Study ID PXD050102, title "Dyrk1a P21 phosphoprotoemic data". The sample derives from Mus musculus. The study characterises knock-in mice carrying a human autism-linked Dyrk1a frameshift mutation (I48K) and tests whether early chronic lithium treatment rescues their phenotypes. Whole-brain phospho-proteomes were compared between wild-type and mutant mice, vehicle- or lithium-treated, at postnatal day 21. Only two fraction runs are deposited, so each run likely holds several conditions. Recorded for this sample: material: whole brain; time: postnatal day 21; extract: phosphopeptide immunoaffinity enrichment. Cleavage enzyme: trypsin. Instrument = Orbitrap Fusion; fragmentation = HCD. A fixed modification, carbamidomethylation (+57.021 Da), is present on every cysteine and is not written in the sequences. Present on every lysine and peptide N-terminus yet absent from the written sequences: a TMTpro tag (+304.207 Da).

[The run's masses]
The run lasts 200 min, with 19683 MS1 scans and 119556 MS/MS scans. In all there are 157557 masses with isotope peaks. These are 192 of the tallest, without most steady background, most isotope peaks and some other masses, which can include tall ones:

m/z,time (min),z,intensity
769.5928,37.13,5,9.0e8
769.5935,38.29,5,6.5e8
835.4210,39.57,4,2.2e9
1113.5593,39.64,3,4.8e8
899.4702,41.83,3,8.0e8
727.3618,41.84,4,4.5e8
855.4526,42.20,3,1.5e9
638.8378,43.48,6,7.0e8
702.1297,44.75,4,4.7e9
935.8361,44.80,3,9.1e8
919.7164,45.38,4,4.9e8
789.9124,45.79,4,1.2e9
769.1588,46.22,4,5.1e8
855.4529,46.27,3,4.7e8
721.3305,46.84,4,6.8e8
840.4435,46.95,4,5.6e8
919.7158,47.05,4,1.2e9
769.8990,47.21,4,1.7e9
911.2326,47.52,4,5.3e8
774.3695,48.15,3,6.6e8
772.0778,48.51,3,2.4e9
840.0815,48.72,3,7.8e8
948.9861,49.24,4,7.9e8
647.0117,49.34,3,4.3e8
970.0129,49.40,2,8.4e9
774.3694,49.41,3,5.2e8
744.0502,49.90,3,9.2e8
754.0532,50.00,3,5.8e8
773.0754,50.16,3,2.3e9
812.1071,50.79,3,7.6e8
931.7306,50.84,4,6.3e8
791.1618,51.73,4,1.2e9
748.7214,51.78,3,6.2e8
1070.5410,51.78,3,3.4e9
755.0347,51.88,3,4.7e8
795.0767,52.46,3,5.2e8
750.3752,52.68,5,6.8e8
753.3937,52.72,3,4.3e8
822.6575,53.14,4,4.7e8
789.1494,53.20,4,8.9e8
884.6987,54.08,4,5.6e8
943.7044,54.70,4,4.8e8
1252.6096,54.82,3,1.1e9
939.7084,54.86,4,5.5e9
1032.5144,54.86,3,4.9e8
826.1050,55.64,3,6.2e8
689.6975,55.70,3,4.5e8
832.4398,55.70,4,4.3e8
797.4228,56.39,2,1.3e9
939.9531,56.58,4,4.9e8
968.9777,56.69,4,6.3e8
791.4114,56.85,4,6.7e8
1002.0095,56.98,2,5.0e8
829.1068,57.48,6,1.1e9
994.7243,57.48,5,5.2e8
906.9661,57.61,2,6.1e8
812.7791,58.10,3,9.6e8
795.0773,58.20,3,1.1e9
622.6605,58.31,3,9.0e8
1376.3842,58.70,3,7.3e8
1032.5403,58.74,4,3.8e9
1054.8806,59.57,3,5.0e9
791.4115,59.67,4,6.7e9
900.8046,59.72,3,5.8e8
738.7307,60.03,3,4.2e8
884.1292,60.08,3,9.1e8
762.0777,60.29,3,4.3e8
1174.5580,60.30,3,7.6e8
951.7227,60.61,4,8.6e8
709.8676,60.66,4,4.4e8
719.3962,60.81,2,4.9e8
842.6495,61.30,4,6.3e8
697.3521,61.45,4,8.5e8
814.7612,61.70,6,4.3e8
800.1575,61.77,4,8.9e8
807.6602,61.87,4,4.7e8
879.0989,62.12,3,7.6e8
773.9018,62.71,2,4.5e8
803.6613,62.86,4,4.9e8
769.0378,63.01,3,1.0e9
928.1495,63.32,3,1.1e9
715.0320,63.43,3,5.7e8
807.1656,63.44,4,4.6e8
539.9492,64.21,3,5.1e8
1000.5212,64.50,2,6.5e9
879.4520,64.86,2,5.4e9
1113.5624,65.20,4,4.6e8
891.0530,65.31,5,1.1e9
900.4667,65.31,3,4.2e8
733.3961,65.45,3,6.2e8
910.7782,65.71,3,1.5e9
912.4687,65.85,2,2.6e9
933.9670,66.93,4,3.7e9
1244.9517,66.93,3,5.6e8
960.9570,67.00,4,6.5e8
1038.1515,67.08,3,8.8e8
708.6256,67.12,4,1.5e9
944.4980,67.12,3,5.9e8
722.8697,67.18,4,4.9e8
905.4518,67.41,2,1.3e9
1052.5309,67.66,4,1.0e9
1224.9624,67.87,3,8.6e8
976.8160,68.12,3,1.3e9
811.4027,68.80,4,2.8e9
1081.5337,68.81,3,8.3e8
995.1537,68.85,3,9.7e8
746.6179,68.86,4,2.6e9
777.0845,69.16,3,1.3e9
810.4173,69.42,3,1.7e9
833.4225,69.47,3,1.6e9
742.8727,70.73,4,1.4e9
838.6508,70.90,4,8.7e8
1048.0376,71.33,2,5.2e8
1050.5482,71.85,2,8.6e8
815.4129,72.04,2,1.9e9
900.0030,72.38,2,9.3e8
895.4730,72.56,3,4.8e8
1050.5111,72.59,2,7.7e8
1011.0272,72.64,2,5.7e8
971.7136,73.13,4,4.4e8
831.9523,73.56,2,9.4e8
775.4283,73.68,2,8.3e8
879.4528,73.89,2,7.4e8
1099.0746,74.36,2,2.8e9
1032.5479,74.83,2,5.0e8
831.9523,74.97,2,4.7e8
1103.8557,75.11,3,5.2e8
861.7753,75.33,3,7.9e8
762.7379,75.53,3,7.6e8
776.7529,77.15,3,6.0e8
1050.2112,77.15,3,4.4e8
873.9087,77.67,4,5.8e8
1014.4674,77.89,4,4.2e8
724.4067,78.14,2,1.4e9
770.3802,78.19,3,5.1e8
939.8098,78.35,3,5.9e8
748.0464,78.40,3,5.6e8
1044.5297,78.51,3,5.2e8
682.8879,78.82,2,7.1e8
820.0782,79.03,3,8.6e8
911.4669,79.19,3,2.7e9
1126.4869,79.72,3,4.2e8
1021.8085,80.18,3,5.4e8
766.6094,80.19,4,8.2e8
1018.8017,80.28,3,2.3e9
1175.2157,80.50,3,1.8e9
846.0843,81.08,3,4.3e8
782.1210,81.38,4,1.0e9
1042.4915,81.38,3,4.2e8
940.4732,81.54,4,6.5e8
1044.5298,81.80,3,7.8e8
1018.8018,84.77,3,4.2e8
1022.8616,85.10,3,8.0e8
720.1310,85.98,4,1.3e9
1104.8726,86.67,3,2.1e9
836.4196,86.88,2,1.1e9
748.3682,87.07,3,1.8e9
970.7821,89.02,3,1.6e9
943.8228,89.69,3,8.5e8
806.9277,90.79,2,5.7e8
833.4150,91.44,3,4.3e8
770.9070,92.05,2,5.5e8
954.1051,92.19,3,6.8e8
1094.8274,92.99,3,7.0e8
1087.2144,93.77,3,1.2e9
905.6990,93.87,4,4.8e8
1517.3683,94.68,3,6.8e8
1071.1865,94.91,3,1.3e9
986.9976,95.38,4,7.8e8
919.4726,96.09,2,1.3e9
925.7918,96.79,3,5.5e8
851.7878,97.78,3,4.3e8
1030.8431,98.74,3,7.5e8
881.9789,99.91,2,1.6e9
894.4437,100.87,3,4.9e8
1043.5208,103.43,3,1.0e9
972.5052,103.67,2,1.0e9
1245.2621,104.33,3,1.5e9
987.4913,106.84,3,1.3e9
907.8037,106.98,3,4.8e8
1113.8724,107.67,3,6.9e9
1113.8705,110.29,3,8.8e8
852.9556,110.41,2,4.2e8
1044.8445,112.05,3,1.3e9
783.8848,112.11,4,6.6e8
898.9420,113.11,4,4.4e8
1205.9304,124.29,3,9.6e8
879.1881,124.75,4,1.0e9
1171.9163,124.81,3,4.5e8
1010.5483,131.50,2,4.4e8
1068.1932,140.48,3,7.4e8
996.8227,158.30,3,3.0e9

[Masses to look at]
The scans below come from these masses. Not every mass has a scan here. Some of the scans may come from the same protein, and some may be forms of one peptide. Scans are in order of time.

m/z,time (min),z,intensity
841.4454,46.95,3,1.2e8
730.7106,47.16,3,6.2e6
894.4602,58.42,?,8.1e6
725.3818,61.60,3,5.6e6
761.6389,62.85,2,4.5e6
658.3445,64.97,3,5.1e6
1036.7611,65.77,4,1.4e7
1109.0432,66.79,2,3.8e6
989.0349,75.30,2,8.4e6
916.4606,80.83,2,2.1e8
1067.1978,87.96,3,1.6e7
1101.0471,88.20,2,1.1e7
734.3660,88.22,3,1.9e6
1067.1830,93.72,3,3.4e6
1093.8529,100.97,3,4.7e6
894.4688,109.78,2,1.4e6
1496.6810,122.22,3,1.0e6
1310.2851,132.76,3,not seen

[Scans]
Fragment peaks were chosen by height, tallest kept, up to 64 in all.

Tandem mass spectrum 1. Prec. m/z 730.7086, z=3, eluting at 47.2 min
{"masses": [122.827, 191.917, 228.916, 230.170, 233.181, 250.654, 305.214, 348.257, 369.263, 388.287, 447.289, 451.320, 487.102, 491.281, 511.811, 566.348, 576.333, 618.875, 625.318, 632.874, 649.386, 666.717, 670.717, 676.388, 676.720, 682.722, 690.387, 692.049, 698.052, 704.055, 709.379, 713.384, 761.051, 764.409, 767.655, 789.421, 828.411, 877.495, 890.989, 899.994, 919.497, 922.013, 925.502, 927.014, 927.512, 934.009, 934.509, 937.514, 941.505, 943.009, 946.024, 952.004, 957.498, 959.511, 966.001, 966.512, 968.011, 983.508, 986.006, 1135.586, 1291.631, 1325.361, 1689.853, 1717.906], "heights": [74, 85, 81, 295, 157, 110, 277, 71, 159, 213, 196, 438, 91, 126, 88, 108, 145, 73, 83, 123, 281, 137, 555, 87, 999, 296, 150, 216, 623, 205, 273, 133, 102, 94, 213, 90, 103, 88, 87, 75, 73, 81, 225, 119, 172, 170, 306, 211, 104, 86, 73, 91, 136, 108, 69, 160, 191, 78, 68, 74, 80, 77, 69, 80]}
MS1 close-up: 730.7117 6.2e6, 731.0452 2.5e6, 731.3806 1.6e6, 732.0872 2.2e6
Assignments: 451.320 y1+ | 566.348 y2+ | 713.384 y3+ | 828.411 y4+ | 369.263 b1++ | 625.318 b5++ | 649.386 y3-CH4SO+ | 764.409 y4-CH4SO+ | 877.495 y5-CH4SO+ | 1135.586 y7-CH4SO+ | 447.289 b3-H3PO4++ | 511.811 b4-H3PO4++ | 576.333 b5-H3PO4++ | 632.874 b6-H3PO4++ | 690.387 b7-H3PO4++ | 698.052 p-H3PO4+++ | 709.379 p-CH4SO+++ | 305.214 whole tag
Call: KSS(ph)EELDM(ox)DK (prob. 0.80) or KS(ph)SEELDM(ox)DK (prob. 0.15)
Positional isomers that this scan does not fully resolve.
From: Zinc finger protein 704 (Znf704, Q9ERQ3)

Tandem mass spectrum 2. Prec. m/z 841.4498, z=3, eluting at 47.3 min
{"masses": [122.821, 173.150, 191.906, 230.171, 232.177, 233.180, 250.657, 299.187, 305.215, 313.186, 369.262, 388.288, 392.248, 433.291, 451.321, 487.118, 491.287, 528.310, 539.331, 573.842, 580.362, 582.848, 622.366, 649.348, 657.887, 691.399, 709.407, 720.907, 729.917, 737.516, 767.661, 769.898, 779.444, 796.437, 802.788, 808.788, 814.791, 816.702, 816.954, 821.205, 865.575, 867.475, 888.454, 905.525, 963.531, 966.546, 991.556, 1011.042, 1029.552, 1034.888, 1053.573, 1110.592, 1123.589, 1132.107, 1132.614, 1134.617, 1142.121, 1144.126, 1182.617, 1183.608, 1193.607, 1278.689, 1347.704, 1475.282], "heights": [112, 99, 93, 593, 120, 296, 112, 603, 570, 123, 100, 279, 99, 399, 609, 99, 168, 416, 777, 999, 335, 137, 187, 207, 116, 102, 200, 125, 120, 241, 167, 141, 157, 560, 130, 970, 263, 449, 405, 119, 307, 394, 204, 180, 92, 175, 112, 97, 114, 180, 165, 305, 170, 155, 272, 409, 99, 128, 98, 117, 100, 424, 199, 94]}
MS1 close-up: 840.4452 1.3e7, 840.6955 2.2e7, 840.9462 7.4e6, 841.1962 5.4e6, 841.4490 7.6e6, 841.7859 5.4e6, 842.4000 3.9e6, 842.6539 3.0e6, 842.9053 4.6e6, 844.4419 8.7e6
Assignments: 451.321 y1+ | 580.362 y2+ | 709.407 y3+ | 796.437 y4+ | 867.475 y5+ | 966.546 y6+ | 1053.573 y7+ | 1110.592 y8+ | 1278.689 y10+ | 737.516 b1+ | 369.262 b1++ | 865.575 b2+ | 433.291 b2++ | 539.331 b4++ | 691.399 y3-H2O+ | 1347.704 y11-H3PO4+ | 573.842 b5-H3PO4++ | 622.366 b6-H3PO4++ | 657.887 b7-H3PO4++ | 729.917 b9-H3PO4++ | 769.898 b9-H2O++ | 779.444 b10-H3PO4++ | 808.788 p-H3PO4+++ | 305.215 whole tag
Call: KQPDS(ph)PAGSVASEEK (prob. 0.99)
From: Teashirt homolog 1 (Tshz1, Q5DTH5)

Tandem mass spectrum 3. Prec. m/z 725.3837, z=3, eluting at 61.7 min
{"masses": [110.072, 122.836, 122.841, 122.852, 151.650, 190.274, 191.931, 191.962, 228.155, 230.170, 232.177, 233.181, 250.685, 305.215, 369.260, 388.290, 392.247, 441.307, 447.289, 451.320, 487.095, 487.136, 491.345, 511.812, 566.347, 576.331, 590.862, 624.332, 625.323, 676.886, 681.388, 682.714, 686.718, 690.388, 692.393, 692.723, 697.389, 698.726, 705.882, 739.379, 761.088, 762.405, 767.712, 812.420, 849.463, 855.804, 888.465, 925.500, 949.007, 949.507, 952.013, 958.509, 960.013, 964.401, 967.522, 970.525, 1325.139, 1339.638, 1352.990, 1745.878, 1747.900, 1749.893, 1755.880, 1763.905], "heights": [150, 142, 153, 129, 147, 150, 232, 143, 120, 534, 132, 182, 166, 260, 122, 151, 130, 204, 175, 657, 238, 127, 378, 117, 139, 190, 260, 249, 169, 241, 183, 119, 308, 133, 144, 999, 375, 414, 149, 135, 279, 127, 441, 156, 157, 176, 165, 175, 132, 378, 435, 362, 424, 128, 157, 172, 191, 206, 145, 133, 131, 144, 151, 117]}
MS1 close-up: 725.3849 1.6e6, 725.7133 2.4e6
Assignments: 451.320 y1+ | 566.347 y2+ | 697.389 y3+ | 812.420 y4+ | 925.500 y5+ | 369.260 b1++ | 625.323 b5++ | 739.379 b7++ | 1339.638 y9-H3PO4+ | 447.289 b3-H3PO4++ | 511.812 b4-H3PO4++ | 576.331 b5-H3PO4++ | 690.388 b7-H3PO4++ | 692.723 p-H3PO4+++ | 305.215 whole tag
Call: KSS(ph)EELDMDK (prob. 0.80) or KS(ph)SEELDMDK (prob. 0.15)
Positional isomers that this scan does not fully resolve.
From: Zinc finger protein 704 (Znf704, Q9ERQ3)

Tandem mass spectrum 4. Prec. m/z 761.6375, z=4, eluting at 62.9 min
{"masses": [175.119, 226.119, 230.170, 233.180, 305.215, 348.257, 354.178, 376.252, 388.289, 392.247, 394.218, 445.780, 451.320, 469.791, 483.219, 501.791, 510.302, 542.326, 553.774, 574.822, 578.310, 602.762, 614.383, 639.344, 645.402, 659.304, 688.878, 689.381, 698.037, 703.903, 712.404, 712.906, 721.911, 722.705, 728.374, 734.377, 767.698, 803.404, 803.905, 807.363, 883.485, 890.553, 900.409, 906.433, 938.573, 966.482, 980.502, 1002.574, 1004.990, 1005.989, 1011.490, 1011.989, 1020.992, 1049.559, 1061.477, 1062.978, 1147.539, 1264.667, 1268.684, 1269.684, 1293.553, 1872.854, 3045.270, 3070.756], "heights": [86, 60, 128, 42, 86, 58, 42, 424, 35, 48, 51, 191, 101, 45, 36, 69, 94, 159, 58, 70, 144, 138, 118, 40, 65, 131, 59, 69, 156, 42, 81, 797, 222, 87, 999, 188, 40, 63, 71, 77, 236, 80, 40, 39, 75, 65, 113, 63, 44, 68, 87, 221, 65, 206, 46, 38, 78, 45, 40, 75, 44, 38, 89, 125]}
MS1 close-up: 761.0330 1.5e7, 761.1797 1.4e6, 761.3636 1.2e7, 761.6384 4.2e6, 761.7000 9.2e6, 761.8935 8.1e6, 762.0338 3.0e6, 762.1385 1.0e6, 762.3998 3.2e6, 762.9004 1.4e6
Assignments: 451.320 y1+ | 645.402 y3+ | 1002.574 y6+ | 501.791 y6++ | 392.247 b1+ | 602.762 b8++ | 659.304 b9++ | 900.409 b13++ | 1020.992 b15++ | 938.573 y6-CH4SO+ | 469.791 y6-CH4SO++ | 553.774 b8-H3PO4++ | 305.215 whole tag
Call: SRSESS(ph)ADIPQQELQPLM(ox)GHK at M+1 (prob. 0.35) or SRSES(ph)SADIPQQELQPLM(ox)GHK at M+1 (prob. 0.30) or SRS(ph)ESSADIPQQELQPLM(ox)GHK at M+1 (prob. 0.15)
Positional isomers that this scan does not fully resolve.
From: Sodium/hydrogen exchanger 5 (Slc9a5, B2RXE2)

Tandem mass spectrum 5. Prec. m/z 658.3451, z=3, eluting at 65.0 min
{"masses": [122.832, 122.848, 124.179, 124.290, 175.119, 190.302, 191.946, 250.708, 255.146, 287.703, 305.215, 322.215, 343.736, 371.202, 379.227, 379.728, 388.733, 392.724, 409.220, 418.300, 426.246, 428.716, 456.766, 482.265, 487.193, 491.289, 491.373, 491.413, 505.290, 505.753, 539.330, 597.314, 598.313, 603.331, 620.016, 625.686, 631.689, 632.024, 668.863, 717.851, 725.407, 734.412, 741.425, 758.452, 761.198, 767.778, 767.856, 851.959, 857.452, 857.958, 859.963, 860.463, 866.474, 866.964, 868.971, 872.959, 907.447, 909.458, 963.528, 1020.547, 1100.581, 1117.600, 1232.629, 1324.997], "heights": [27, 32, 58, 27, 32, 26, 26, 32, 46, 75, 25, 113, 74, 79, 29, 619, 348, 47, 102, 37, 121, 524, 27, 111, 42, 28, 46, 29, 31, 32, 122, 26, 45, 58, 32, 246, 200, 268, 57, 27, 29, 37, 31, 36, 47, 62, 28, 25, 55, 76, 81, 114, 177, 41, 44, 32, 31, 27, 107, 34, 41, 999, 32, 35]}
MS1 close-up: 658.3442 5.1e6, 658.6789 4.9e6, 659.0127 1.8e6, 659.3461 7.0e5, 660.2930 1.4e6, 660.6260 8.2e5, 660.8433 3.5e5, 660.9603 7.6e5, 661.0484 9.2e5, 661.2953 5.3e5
Assignments: 175.119 y1+ | 426.246 y4+ | 539.330 y5+ | 866.474 y8+ | 963.528 y9+ | 482.265 y9++ | 1020.547 y10+ | 1117.600 y11+ | 1232.629 y12+ | 418.300 b1+ | 287.703 b2++ | 371.202 b3++ | 428.716 b4++ | 505.753 b6++ | 717.851 b10++ | 255.146 y2-NH3+ | 409.220 y4-NH3+ | 1100.581 y11-NH3+ | 322.215 b3-H3PO4++ | 758.452 b4-H3PO4+ | 379.728 b4-H3PO4++ | 456.766 b6-H3PO4++ | 505.290 b7-H3PO4++ | 668.863 b10-H3PO4++ | 725.407 b11-H3PO4++ | 625.686 p-H3PO4+++ | 305.215 whole tag
Call: LRS(ph)DPGPPTEIPGPR (prob. 0.99)
From: FYVE, RhoGEF and PH domain-containing protein 1 (Fgd1, P52734)

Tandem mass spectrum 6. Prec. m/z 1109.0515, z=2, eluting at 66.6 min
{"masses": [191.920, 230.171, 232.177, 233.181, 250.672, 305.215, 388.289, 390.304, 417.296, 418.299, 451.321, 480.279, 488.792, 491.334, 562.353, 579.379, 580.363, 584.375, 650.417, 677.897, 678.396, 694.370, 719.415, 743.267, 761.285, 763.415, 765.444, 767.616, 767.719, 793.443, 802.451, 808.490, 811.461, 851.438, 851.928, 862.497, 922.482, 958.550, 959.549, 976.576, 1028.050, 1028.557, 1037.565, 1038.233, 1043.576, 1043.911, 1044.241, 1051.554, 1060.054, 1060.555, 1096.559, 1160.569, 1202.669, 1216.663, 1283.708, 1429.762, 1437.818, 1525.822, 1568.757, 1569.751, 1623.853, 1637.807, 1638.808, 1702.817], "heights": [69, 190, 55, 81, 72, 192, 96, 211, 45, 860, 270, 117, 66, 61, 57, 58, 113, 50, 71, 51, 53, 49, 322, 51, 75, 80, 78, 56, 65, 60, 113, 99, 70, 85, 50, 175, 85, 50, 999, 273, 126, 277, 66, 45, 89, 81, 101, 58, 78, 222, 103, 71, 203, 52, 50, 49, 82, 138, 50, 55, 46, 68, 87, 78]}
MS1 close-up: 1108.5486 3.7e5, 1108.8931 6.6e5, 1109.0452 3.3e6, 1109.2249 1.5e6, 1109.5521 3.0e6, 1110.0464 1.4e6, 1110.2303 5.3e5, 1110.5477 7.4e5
Assignments: 451.321 y1+ | 580.363 y2+ | 765.444 y4+ | 862.497 y5+ | 959.549 y6+ | 418.299 b1+ | 562.353 y2-H2O+ | 584.375 b3-H3PO4+ | 1160.569 b8-H3PO4+ | 390.304 a1+ | 1060.054 p-H3PO4++ | 305.215 whole tag
Call: LPS(ph)M(ox)GDQEPPGQEK (prob. 0.99)
From: Cystine/glutamate transporter (Slc7a11, Q9WTR6)

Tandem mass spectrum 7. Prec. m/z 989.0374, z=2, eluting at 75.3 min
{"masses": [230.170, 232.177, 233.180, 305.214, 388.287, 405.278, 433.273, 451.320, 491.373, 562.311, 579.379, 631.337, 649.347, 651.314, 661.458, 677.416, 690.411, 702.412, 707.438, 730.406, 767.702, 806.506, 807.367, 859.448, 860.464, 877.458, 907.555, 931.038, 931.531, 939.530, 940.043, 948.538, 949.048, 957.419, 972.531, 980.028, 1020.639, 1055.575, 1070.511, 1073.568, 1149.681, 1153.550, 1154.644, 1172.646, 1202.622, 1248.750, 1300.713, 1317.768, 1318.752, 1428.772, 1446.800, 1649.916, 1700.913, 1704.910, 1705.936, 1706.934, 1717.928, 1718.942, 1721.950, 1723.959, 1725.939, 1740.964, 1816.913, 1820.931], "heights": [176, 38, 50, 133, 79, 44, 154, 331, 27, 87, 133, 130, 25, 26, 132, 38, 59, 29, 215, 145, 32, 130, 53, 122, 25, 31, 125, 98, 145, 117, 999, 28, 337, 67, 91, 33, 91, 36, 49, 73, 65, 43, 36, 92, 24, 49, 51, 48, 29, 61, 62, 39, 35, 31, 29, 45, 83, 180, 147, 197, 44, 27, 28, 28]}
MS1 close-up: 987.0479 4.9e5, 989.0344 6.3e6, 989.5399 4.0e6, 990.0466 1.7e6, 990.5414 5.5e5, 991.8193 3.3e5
Assignments: 451.320 y1+ | 579.379 y2+ | 707.438 y3+ | 806.506 y4+ | 907.555 y5+ | 1020.639 y6+ | 1149.681 y7+ | 1248.750 y8+ | 433.273 b1+ | 562.311 b2+ | 957.419 b5+ | 1070.511 b6+ | 690.411 y3-NH3+ | 1317.768 y9-H3PO4+ | 631.337 b3-H3PO4+ | 730.406 b4-H3PO4+ | 859.448 b5-H3PO4+ | 972.531 b6-H3PO4+ | 1153.550 b7-H2O+ | 1172.646 b8-H3PO4+ | 1300.713 b9-H3PO4+ | 1428.772 b10-H3PO4+ | 405.278 a1+ | 940.043 p-H3PO4++ | 980.028 p-H2O++ | 305.214 whole tag
Call: QES(ph)VELTVQQK (prob. 0.99)
From: FYVE, RhoGEF and PH domain-containing protein 1 (Fgd1, P52734)

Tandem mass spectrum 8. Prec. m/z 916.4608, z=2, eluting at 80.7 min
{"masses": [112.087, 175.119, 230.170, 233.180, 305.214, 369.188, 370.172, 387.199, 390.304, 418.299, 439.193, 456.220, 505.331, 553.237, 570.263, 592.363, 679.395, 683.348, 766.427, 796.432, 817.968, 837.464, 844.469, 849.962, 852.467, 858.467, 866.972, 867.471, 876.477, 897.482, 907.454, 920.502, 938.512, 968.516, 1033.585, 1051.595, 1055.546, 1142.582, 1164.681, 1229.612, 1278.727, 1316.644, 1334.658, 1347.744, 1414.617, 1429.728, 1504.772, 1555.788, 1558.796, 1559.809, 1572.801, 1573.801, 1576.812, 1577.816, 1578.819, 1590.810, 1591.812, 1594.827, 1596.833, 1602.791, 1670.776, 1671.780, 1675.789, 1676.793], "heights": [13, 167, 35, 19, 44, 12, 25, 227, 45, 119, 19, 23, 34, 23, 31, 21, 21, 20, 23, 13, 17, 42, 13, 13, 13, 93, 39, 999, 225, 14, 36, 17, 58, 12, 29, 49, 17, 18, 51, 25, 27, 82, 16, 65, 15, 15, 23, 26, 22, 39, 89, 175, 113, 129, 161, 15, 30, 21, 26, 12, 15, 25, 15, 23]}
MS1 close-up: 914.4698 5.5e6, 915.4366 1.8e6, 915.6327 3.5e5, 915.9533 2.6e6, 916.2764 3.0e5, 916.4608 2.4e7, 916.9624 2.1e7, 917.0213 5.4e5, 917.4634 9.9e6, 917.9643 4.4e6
Assignments: 175.119 y1+ | 387.199 y3+ | 1414.617 y13+ | 418.299 b1+ | 505.331 b2+ | 592.363 b3+ | 679.395 b4+ | 766.427 b5+ | 837.464 b6+ | 938.512 b7+ | 1051.595 b8+ | 1164.681 b9+ | 1278.727 b10+ | 369.188 y3-H2O+ | 370.172 y3-NH3+ | 456.220 y4-H3PO4+ | 570.263 y5-H3PO4+ | 683.348 y6-H3PO4+ | 796.432 y7-H3PO4+ | 439.193 y7-NH3++ | 897.482 y8-H3PO4+ | 968.516 y9-H3PO4+ | 1055.546 y10-H3PO4+ | 1142.582 y11-H3PO4+ | 1229.612 y12-H3PO4+ | 1316.644 y13-H3PO4+ | 920.502 b7-H2O+ | 1033.585 b8-H2O+ | 1347.744 b11-H3PO4+ | 390.304 a1+ | 867.471 p-H3PO4++ | 907.454 p-H2O++ | 112.087 R-NH3 immonium | 305.214 whole tag
Call: LSSSSATLLNS(ph)PDR (prob. 0.99)
From: Ensconsin (Map7, O88735)

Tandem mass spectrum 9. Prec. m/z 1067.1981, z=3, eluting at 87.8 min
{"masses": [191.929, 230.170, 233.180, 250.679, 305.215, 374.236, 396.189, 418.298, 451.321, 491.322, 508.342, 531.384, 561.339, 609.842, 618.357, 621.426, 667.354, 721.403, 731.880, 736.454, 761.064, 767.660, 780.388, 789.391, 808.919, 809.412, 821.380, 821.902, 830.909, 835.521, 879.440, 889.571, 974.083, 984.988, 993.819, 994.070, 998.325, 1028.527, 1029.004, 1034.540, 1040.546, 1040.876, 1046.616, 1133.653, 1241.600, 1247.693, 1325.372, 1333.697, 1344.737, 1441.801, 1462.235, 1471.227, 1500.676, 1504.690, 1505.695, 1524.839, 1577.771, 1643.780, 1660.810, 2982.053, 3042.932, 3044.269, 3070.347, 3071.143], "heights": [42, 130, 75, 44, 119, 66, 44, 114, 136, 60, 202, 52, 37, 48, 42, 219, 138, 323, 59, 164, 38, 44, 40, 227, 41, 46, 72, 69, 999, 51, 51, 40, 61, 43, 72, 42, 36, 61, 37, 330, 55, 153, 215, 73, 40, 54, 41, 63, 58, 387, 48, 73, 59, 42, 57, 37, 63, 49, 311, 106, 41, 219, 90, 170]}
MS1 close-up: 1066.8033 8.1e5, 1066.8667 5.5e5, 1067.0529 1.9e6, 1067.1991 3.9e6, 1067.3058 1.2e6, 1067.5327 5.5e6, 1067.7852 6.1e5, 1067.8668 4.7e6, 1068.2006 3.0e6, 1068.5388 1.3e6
Assignments: 451.321 y1+ | 508.342 y2+ | 621.426 y3+ | 736.454 y4+ | 835.521 y5+ | 1046.616 y7+ | 1133.653 y8+ | 1247.693 y9+ | 1344.737 y10+ | 1441.801 y11+ | 721.403 y11++ | 418.298 b1+ | 531.384 b2+ | 609.842 b8++ | 1333.697 b9+ | 667.354 b9++ | 731.880 b10++ | 1577.771 b11+ | 789.391 b11++ | 1524.839 y12-H3PO4+ | 780.388 b11-H2O++ | 1660.810 b12-H3PO4+ | 830.909 b12-H3PO4++ | 879.440 b13-H3PO4++ | 984.988 b15-H3PO4++ | 1034.540 p-H3PO4+++ | 396.189 int PPNS | 305.215 whole tag
Call: LLNSTNRDDEDT(ph)PPNSPNVDLGK (prob. 0.99)
From: FYVE, RhoGEF and PH domain-containing protein 1 (Fgd1, P52734)

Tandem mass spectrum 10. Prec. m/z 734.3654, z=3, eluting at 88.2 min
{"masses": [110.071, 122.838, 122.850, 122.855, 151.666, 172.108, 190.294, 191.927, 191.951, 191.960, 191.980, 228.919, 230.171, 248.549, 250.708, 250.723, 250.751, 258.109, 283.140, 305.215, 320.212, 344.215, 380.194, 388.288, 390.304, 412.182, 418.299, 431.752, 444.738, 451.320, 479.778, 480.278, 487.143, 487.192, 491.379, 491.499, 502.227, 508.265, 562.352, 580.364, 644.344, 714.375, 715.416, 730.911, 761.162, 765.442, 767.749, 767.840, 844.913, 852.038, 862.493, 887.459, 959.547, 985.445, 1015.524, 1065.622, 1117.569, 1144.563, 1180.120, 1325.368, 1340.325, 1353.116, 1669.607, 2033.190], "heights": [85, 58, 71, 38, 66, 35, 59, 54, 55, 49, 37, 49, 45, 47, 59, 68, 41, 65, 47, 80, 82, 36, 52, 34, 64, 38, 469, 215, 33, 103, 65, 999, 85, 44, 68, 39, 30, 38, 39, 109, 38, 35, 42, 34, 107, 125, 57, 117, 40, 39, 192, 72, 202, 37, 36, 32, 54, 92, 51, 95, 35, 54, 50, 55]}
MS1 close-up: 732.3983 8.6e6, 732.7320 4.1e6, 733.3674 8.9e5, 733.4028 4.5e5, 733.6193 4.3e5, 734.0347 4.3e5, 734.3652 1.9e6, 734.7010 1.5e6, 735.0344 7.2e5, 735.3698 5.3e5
Relative to scan 6, this peptide measures about 16.01 Da lighter. Shared peaks include scan 6's b1+, y1+, y2+, y4+, y5+ and y6+.
Assignments: 451.320 y1+ | 580.364 y2+ | 765.442 y4+ | 862.493 y5+ | 431.752 y5++ | 959.547 y6+ | 480.278 y6++ | 418.299 b1+ | 985.445 b6+ | 562.352 y2-H2O+ | 715.416 b4-H3PO4+ | 887.459 b6-H3PO4+ | 1015.524 b7-H3PO4+ | 1144.563 b8-H3PO4+ | 390.304 a1+ | 258.109 int QE | 283.140 int PGQ | 380.194 int PPGQ | 412.182 int PGQE | 305.215 whole tag
Call: LPS(ph)MGDQEPPGQEK (prob. 0.99)
From: Cystine/glutamate transporter (Slc7a11, Q9WTR6)

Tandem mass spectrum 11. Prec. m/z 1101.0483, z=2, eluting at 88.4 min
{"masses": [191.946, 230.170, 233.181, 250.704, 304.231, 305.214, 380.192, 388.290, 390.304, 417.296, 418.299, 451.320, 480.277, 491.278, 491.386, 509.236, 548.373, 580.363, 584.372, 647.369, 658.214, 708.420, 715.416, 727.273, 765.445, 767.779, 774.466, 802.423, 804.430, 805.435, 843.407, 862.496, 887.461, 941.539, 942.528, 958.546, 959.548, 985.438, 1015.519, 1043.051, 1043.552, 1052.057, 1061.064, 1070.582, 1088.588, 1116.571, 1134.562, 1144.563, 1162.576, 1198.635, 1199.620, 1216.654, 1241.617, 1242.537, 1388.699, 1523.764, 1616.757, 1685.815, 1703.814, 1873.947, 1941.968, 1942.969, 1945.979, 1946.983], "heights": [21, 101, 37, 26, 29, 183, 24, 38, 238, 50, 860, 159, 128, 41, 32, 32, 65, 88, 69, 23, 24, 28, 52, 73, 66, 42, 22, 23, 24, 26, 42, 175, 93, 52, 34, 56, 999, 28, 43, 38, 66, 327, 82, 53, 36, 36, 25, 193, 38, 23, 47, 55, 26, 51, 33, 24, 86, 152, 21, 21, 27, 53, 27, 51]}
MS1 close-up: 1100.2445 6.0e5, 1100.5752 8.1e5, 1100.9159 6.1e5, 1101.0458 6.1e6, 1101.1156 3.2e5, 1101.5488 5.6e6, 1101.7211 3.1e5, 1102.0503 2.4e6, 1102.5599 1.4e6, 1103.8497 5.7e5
The same neutral mass as scan 10, in a different charge state and at about the same time. Shared peaks include that scan's b1+, b6+, y1+, y2+, y4+, y5+ and y6+.
Assignments: 451.320 y1+ | 580.363 y2+ | 708.420 y3+ | 765.445 y4+ | 862.496 y5+ | 959.548 y6+ | 1088.588 y7+ | 1216.654 y8+ | 1388.699 y10+ | 418.299 b1+ | 985.438 b6+ | 1242.537 b8+ | 941.539 y6-H2O+ | 942.528 y6-NH3+ | 1070.582 y7-H2O+ | 1198.635 y8-H2O+ | 1199.620 y8-NH3+ | 1685.815 y13-H3PO4+ | 843.407 y13-H3PO4++ | 584.372 b3-H3PO4+ | 715.416 b4-H3PO4+ | 887.461 b6-H3PO4+ | 1015.519 b7-H3PO4+ | 1144.563 b8-H3PO4+ | 1241.617 b9-H3PO4+ | 390.304 a1+ | 1052.057 p-H3PO4++ | 380.192 int PPGQ | 509.236 int PPGQE | 305.214 whole tag
Call: LPS(ph)MGDQEPPGQEK (prob. 0.99)
From: Cystine/glutamate transporter (Slc7a11, Q9WTR6)

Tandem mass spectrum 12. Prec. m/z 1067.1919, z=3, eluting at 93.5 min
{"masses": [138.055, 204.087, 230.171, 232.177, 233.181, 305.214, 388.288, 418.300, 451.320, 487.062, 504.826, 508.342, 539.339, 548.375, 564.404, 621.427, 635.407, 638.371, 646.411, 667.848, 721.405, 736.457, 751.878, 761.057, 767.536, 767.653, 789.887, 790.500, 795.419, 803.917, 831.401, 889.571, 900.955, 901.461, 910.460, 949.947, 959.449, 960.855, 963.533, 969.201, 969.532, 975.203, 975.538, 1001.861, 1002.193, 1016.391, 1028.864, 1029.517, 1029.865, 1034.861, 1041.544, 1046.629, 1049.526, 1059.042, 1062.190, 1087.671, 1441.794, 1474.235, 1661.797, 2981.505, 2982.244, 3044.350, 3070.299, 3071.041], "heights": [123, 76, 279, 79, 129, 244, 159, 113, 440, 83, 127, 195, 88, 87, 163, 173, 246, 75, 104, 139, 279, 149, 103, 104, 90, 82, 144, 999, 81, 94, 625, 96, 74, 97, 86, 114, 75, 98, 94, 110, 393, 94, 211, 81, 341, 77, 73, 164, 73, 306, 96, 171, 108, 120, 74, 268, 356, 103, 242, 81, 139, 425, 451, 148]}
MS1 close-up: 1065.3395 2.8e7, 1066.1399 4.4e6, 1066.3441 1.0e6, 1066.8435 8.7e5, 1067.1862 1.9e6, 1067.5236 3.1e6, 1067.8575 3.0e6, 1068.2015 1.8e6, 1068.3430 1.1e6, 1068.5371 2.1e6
Assignments: 451.320 y1+ | 508.342 y2+ | 621.427 y3+ | 736.457 y4+ | 1441.794 y11+ | 721.405 y11++ | 418.300 b1+ | 305.214 whole tag
Call: LLNS(ph)TNRDDEDTPPNSPNVDLGK (prob. 0.40) or LLNSTNRDDEDT(ph)PPNSPNVDLGK (prob. 0.35) or LLNST(ph)NRDDEDTPPNSPNVDLGK (prob. 0.10) or LLNSTNRDDEDTPPNS(ph)PNVDLGK (prob. 0.05)
Positional isomers that this scan does not fully resolve.
From: FYVE, RhoGEF and PH domain-containing protein 1 (Fgd1, P52734)

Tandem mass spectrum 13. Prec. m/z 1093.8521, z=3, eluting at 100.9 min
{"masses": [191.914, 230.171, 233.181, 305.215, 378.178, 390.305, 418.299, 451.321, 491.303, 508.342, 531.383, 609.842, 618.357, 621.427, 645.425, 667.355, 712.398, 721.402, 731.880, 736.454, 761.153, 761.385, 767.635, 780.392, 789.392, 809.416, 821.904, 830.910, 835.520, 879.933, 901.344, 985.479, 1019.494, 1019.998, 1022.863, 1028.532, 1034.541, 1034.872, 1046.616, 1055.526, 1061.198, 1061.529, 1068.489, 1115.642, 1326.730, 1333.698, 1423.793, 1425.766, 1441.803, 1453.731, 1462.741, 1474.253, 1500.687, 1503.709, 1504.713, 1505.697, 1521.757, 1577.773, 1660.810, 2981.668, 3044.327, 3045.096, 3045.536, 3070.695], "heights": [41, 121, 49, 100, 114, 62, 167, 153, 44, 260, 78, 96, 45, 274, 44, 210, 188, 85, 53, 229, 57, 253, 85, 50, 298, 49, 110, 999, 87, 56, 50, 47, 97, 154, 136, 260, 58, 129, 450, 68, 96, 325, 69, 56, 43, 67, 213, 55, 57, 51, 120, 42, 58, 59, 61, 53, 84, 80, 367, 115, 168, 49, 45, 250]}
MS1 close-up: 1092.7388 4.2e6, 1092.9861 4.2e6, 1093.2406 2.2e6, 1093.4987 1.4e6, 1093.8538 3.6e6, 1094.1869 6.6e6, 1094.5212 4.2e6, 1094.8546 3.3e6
Compared with scan 9, the neutral mass is about 79.96 Da heavier. Recurring here: scan 9's b11+, b11++, y1+, y2+, y3+, y4+, y5+ and y7+. Moved by the same mass, divided by the ion's charge: scan 9's y11+ to 1521.757, y11++ to 761.385.
Assignments: 451.321 y1+ | 508.342 y2+ | 621.427 y3+ | 736.454 y4+ | 835.520 y5+ | 1046.616 y7+ | 1521.757 y11+ | 761.385 y11++ | 418.299 b1+ | 531.383 b2+ | 645.425 b3+ | 609.842 b8++ | 1333.698 b9+ | 667.355 b9++ | 1462.741 b10+ | 731.880 b10++ | 1577.773 b11+ | 789.392 b11++ | 1115.642 y8-H3PO4+ | 1326.730 y10-H3PO4+ | 1423.793 y11-H3PO4+ | 712.398 y11-H3PO4++ | 780.392 b11-H2O++ | 1660.810 b12-H3PO4+ | 830.910 b12-H3PO4++ | 1068.489 b16-H3PO4++ | 390.305 a1+ | 1061.198 p-H3PO4+++ | 305.215 whole tag | 1061.529 p-H3PO4+++ iso1
Call: LLNSTNRDDEDT(ph)PPNS(ph)PNVDLGK (prob. 0.99)
From: FYVE, RhoGEF and PH domain-containing protein 1 (Fgd1, P52734)

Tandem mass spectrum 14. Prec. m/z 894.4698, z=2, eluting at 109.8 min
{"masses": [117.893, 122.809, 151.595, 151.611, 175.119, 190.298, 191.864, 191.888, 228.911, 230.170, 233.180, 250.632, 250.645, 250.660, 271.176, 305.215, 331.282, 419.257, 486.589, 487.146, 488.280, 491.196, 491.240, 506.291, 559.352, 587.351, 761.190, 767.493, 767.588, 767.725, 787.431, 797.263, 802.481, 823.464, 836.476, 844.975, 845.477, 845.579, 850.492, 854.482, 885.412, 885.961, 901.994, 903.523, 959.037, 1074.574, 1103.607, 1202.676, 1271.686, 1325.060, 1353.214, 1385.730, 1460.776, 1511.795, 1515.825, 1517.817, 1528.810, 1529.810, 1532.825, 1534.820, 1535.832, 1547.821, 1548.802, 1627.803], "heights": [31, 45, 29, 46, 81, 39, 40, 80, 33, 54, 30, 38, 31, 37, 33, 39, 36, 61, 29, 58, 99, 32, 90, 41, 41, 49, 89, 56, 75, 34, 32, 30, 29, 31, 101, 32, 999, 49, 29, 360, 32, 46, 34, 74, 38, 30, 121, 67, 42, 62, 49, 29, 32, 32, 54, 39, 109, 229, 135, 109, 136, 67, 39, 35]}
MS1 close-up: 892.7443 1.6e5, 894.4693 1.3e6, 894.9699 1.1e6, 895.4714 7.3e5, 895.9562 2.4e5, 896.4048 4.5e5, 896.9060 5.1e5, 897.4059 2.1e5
Assignments: 175.119 y1+ | 802.481 y7+ | 903.523 y8+ | 1103.607 y10+ | 1202.676 y11+ | 419.257 b1+ | 885.412 b5+ | 271.176 y2-NH3+ | 1271.686 y12-H3PO4+ | 488.280 b2-H3PO4+ | 587.351 b3-H3PO4+ | 787.431 b5-H3PO4+ | 1074.574 b8-H3PO4+ | 1515.825 b12-H3PO4+ | 845.477 p-H3PO4++ | 885.961 p-NH3++ | 305.215 whole tag
Call: NS(ph)VAETSVTNLLR (prob. 0.99)
From: Sodium/hydrogen exchanger 5 (Slc9a5, B2RXE2)

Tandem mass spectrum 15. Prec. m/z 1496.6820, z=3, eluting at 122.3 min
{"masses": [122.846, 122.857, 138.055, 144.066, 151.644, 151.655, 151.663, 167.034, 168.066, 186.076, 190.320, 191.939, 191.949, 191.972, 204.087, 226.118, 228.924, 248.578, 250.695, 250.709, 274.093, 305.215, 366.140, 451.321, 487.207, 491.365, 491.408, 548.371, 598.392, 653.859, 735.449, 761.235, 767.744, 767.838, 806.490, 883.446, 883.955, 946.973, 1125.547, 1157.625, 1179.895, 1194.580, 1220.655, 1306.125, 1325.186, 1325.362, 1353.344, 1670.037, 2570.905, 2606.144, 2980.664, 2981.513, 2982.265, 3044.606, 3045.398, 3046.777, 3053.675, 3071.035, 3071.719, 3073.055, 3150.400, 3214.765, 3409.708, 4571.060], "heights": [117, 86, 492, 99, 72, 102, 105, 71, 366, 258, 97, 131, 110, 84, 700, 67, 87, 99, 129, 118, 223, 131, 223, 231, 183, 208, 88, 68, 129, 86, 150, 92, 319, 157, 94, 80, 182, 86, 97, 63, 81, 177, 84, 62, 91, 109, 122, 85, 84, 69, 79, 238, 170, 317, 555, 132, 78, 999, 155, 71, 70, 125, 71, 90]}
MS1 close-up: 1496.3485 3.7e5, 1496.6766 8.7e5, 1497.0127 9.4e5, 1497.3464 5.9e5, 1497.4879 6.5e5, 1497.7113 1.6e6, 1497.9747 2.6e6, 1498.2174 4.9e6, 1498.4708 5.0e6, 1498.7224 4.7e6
Assignments: 451.321 y1+ | 598.392 y2+ | 735.449 y3+ | 806.490 y4+ | 653.859 y9++ | 883.955 y13++ | 883.446 b5+ | 1125.547 b7+ | 946.973 y15-H3PO4++ | 2982.265 y25-NH3+ | 1194.580 b8-H3PO4+ | 305.215 whole tag
Call: EAQSYQNS(ph)PVSTATNQDAGYGS(ph)PFSEGSDQLAHFK at M+1 (prob. 0.70)
From: Teashirt homolog 1 (Tshz1, Q5DTH5), if the peptide is right

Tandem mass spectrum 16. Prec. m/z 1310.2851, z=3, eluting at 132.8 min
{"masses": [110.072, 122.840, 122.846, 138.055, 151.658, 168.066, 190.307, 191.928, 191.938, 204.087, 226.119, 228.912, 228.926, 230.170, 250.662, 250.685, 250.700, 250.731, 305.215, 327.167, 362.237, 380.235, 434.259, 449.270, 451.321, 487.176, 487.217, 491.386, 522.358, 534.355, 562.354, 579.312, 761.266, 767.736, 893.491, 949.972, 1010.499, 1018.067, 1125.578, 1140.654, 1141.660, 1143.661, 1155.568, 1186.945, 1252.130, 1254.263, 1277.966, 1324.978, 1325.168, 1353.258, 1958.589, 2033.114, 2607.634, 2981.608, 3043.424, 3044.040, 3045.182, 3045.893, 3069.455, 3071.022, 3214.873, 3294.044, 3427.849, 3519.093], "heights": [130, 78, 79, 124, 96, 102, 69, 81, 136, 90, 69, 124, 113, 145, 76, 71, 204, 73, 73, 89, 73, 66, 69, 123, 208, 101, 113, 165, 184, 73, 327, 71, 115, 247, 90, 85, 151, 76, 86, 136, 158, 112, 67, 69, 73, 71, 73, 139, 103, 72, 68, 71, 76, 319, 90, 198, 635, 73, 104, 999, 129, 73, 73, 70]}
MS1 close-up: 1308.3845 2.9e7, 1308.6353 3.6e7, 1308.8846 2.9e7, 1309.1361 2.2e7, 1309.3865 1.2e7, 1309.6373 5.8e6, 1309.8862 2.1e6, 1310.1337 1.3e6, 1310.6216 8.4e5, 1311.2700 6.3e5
Assignments: no assignments
Call: no reliable match

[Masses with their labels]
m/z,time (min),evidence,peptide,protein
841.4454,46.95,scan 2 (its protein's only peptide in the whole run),KQPDS(ph)PAGSVASEEK,Tshz1 (rests on one peptide)
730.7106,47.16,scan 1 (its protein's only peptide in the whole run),KSS(ph)EELDM(ox)DK (site uncertain),Znf704 (rests on one peptide)
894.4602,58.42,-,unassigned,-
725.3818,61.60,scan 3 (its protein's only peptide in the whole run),KSS(ph)EELDMDK (site uncertain),Znf704 (rests on one peptide)
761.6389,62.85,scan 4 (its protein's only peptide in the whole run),SRSESS(ph)ADIPQQELQPLM(ox)GHK at M+1 (site uncertain),Slc9a5 (rests on one peptide)
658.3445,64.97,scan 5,LRS(ph)DPGPPTEIPGPR,Fgd1
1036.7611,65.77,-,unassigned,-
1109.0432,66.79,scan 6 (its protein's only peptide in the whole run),LPS(ph)M(ox)GDQEPPGQEK,Slc7a11 (rests on one peptide)
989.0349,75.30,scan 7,QES(ph)VELTVQQK,Fgd1
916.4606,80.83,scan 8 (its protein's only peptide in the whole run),LSSSSATLLNS(ph)PDR,Map7 (rests on one peptide)
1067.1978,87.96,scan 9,LLNSTNRDDEDT(ph)PPNSPNVDLGK,Fgd1
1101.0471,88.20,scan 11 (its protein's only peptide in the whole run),LPS(ph)MGDQEPPGQEK,Slc7a11 (rests on one peptide)
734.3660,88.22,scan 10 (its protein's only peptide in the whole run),LPS(ph)MGDQEPPGQEK,Slc7a11 (rests on one peptide)
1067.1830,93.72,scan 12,LLNS(ph)TNRDDEDTPPNSPNVDLGK (site uncertain),Fgd1
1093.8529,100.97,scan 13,LLNSTNRDDEDT(ph)PPNS(ph)PNVDLGK,Fgd1
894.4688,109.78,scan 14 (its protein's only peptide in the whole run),NS(ph)VAETSVTNLLR,Slc9a5 (rests on one peptide)
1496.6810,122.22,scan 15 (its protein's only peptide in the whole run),EAQSYQNS(ph)PVSTATNQDAGYGS(ph)PFSEGSDQLAHFK at M+1 (uncertain),"Tshz1, if the peptide is right (rests on one peptide)"
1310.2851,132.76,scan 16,unassigned,-

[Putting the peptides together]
- Scans 4 and 14: 2 peptides of Sodium/hydrogen exchanger 5 (Slc9a5, B2RXE2). These scans cover residues 564-576 and 854-874 of its 898 residues.
- Scans 5, 7, 9, 12 and 13: 3 peptides of FYVE, RhoGEF and PH domain-containing protein 1 (Fgd1, P52734). These scans cover residues 133-147, 362-372 and 699-721 of its 960 residues.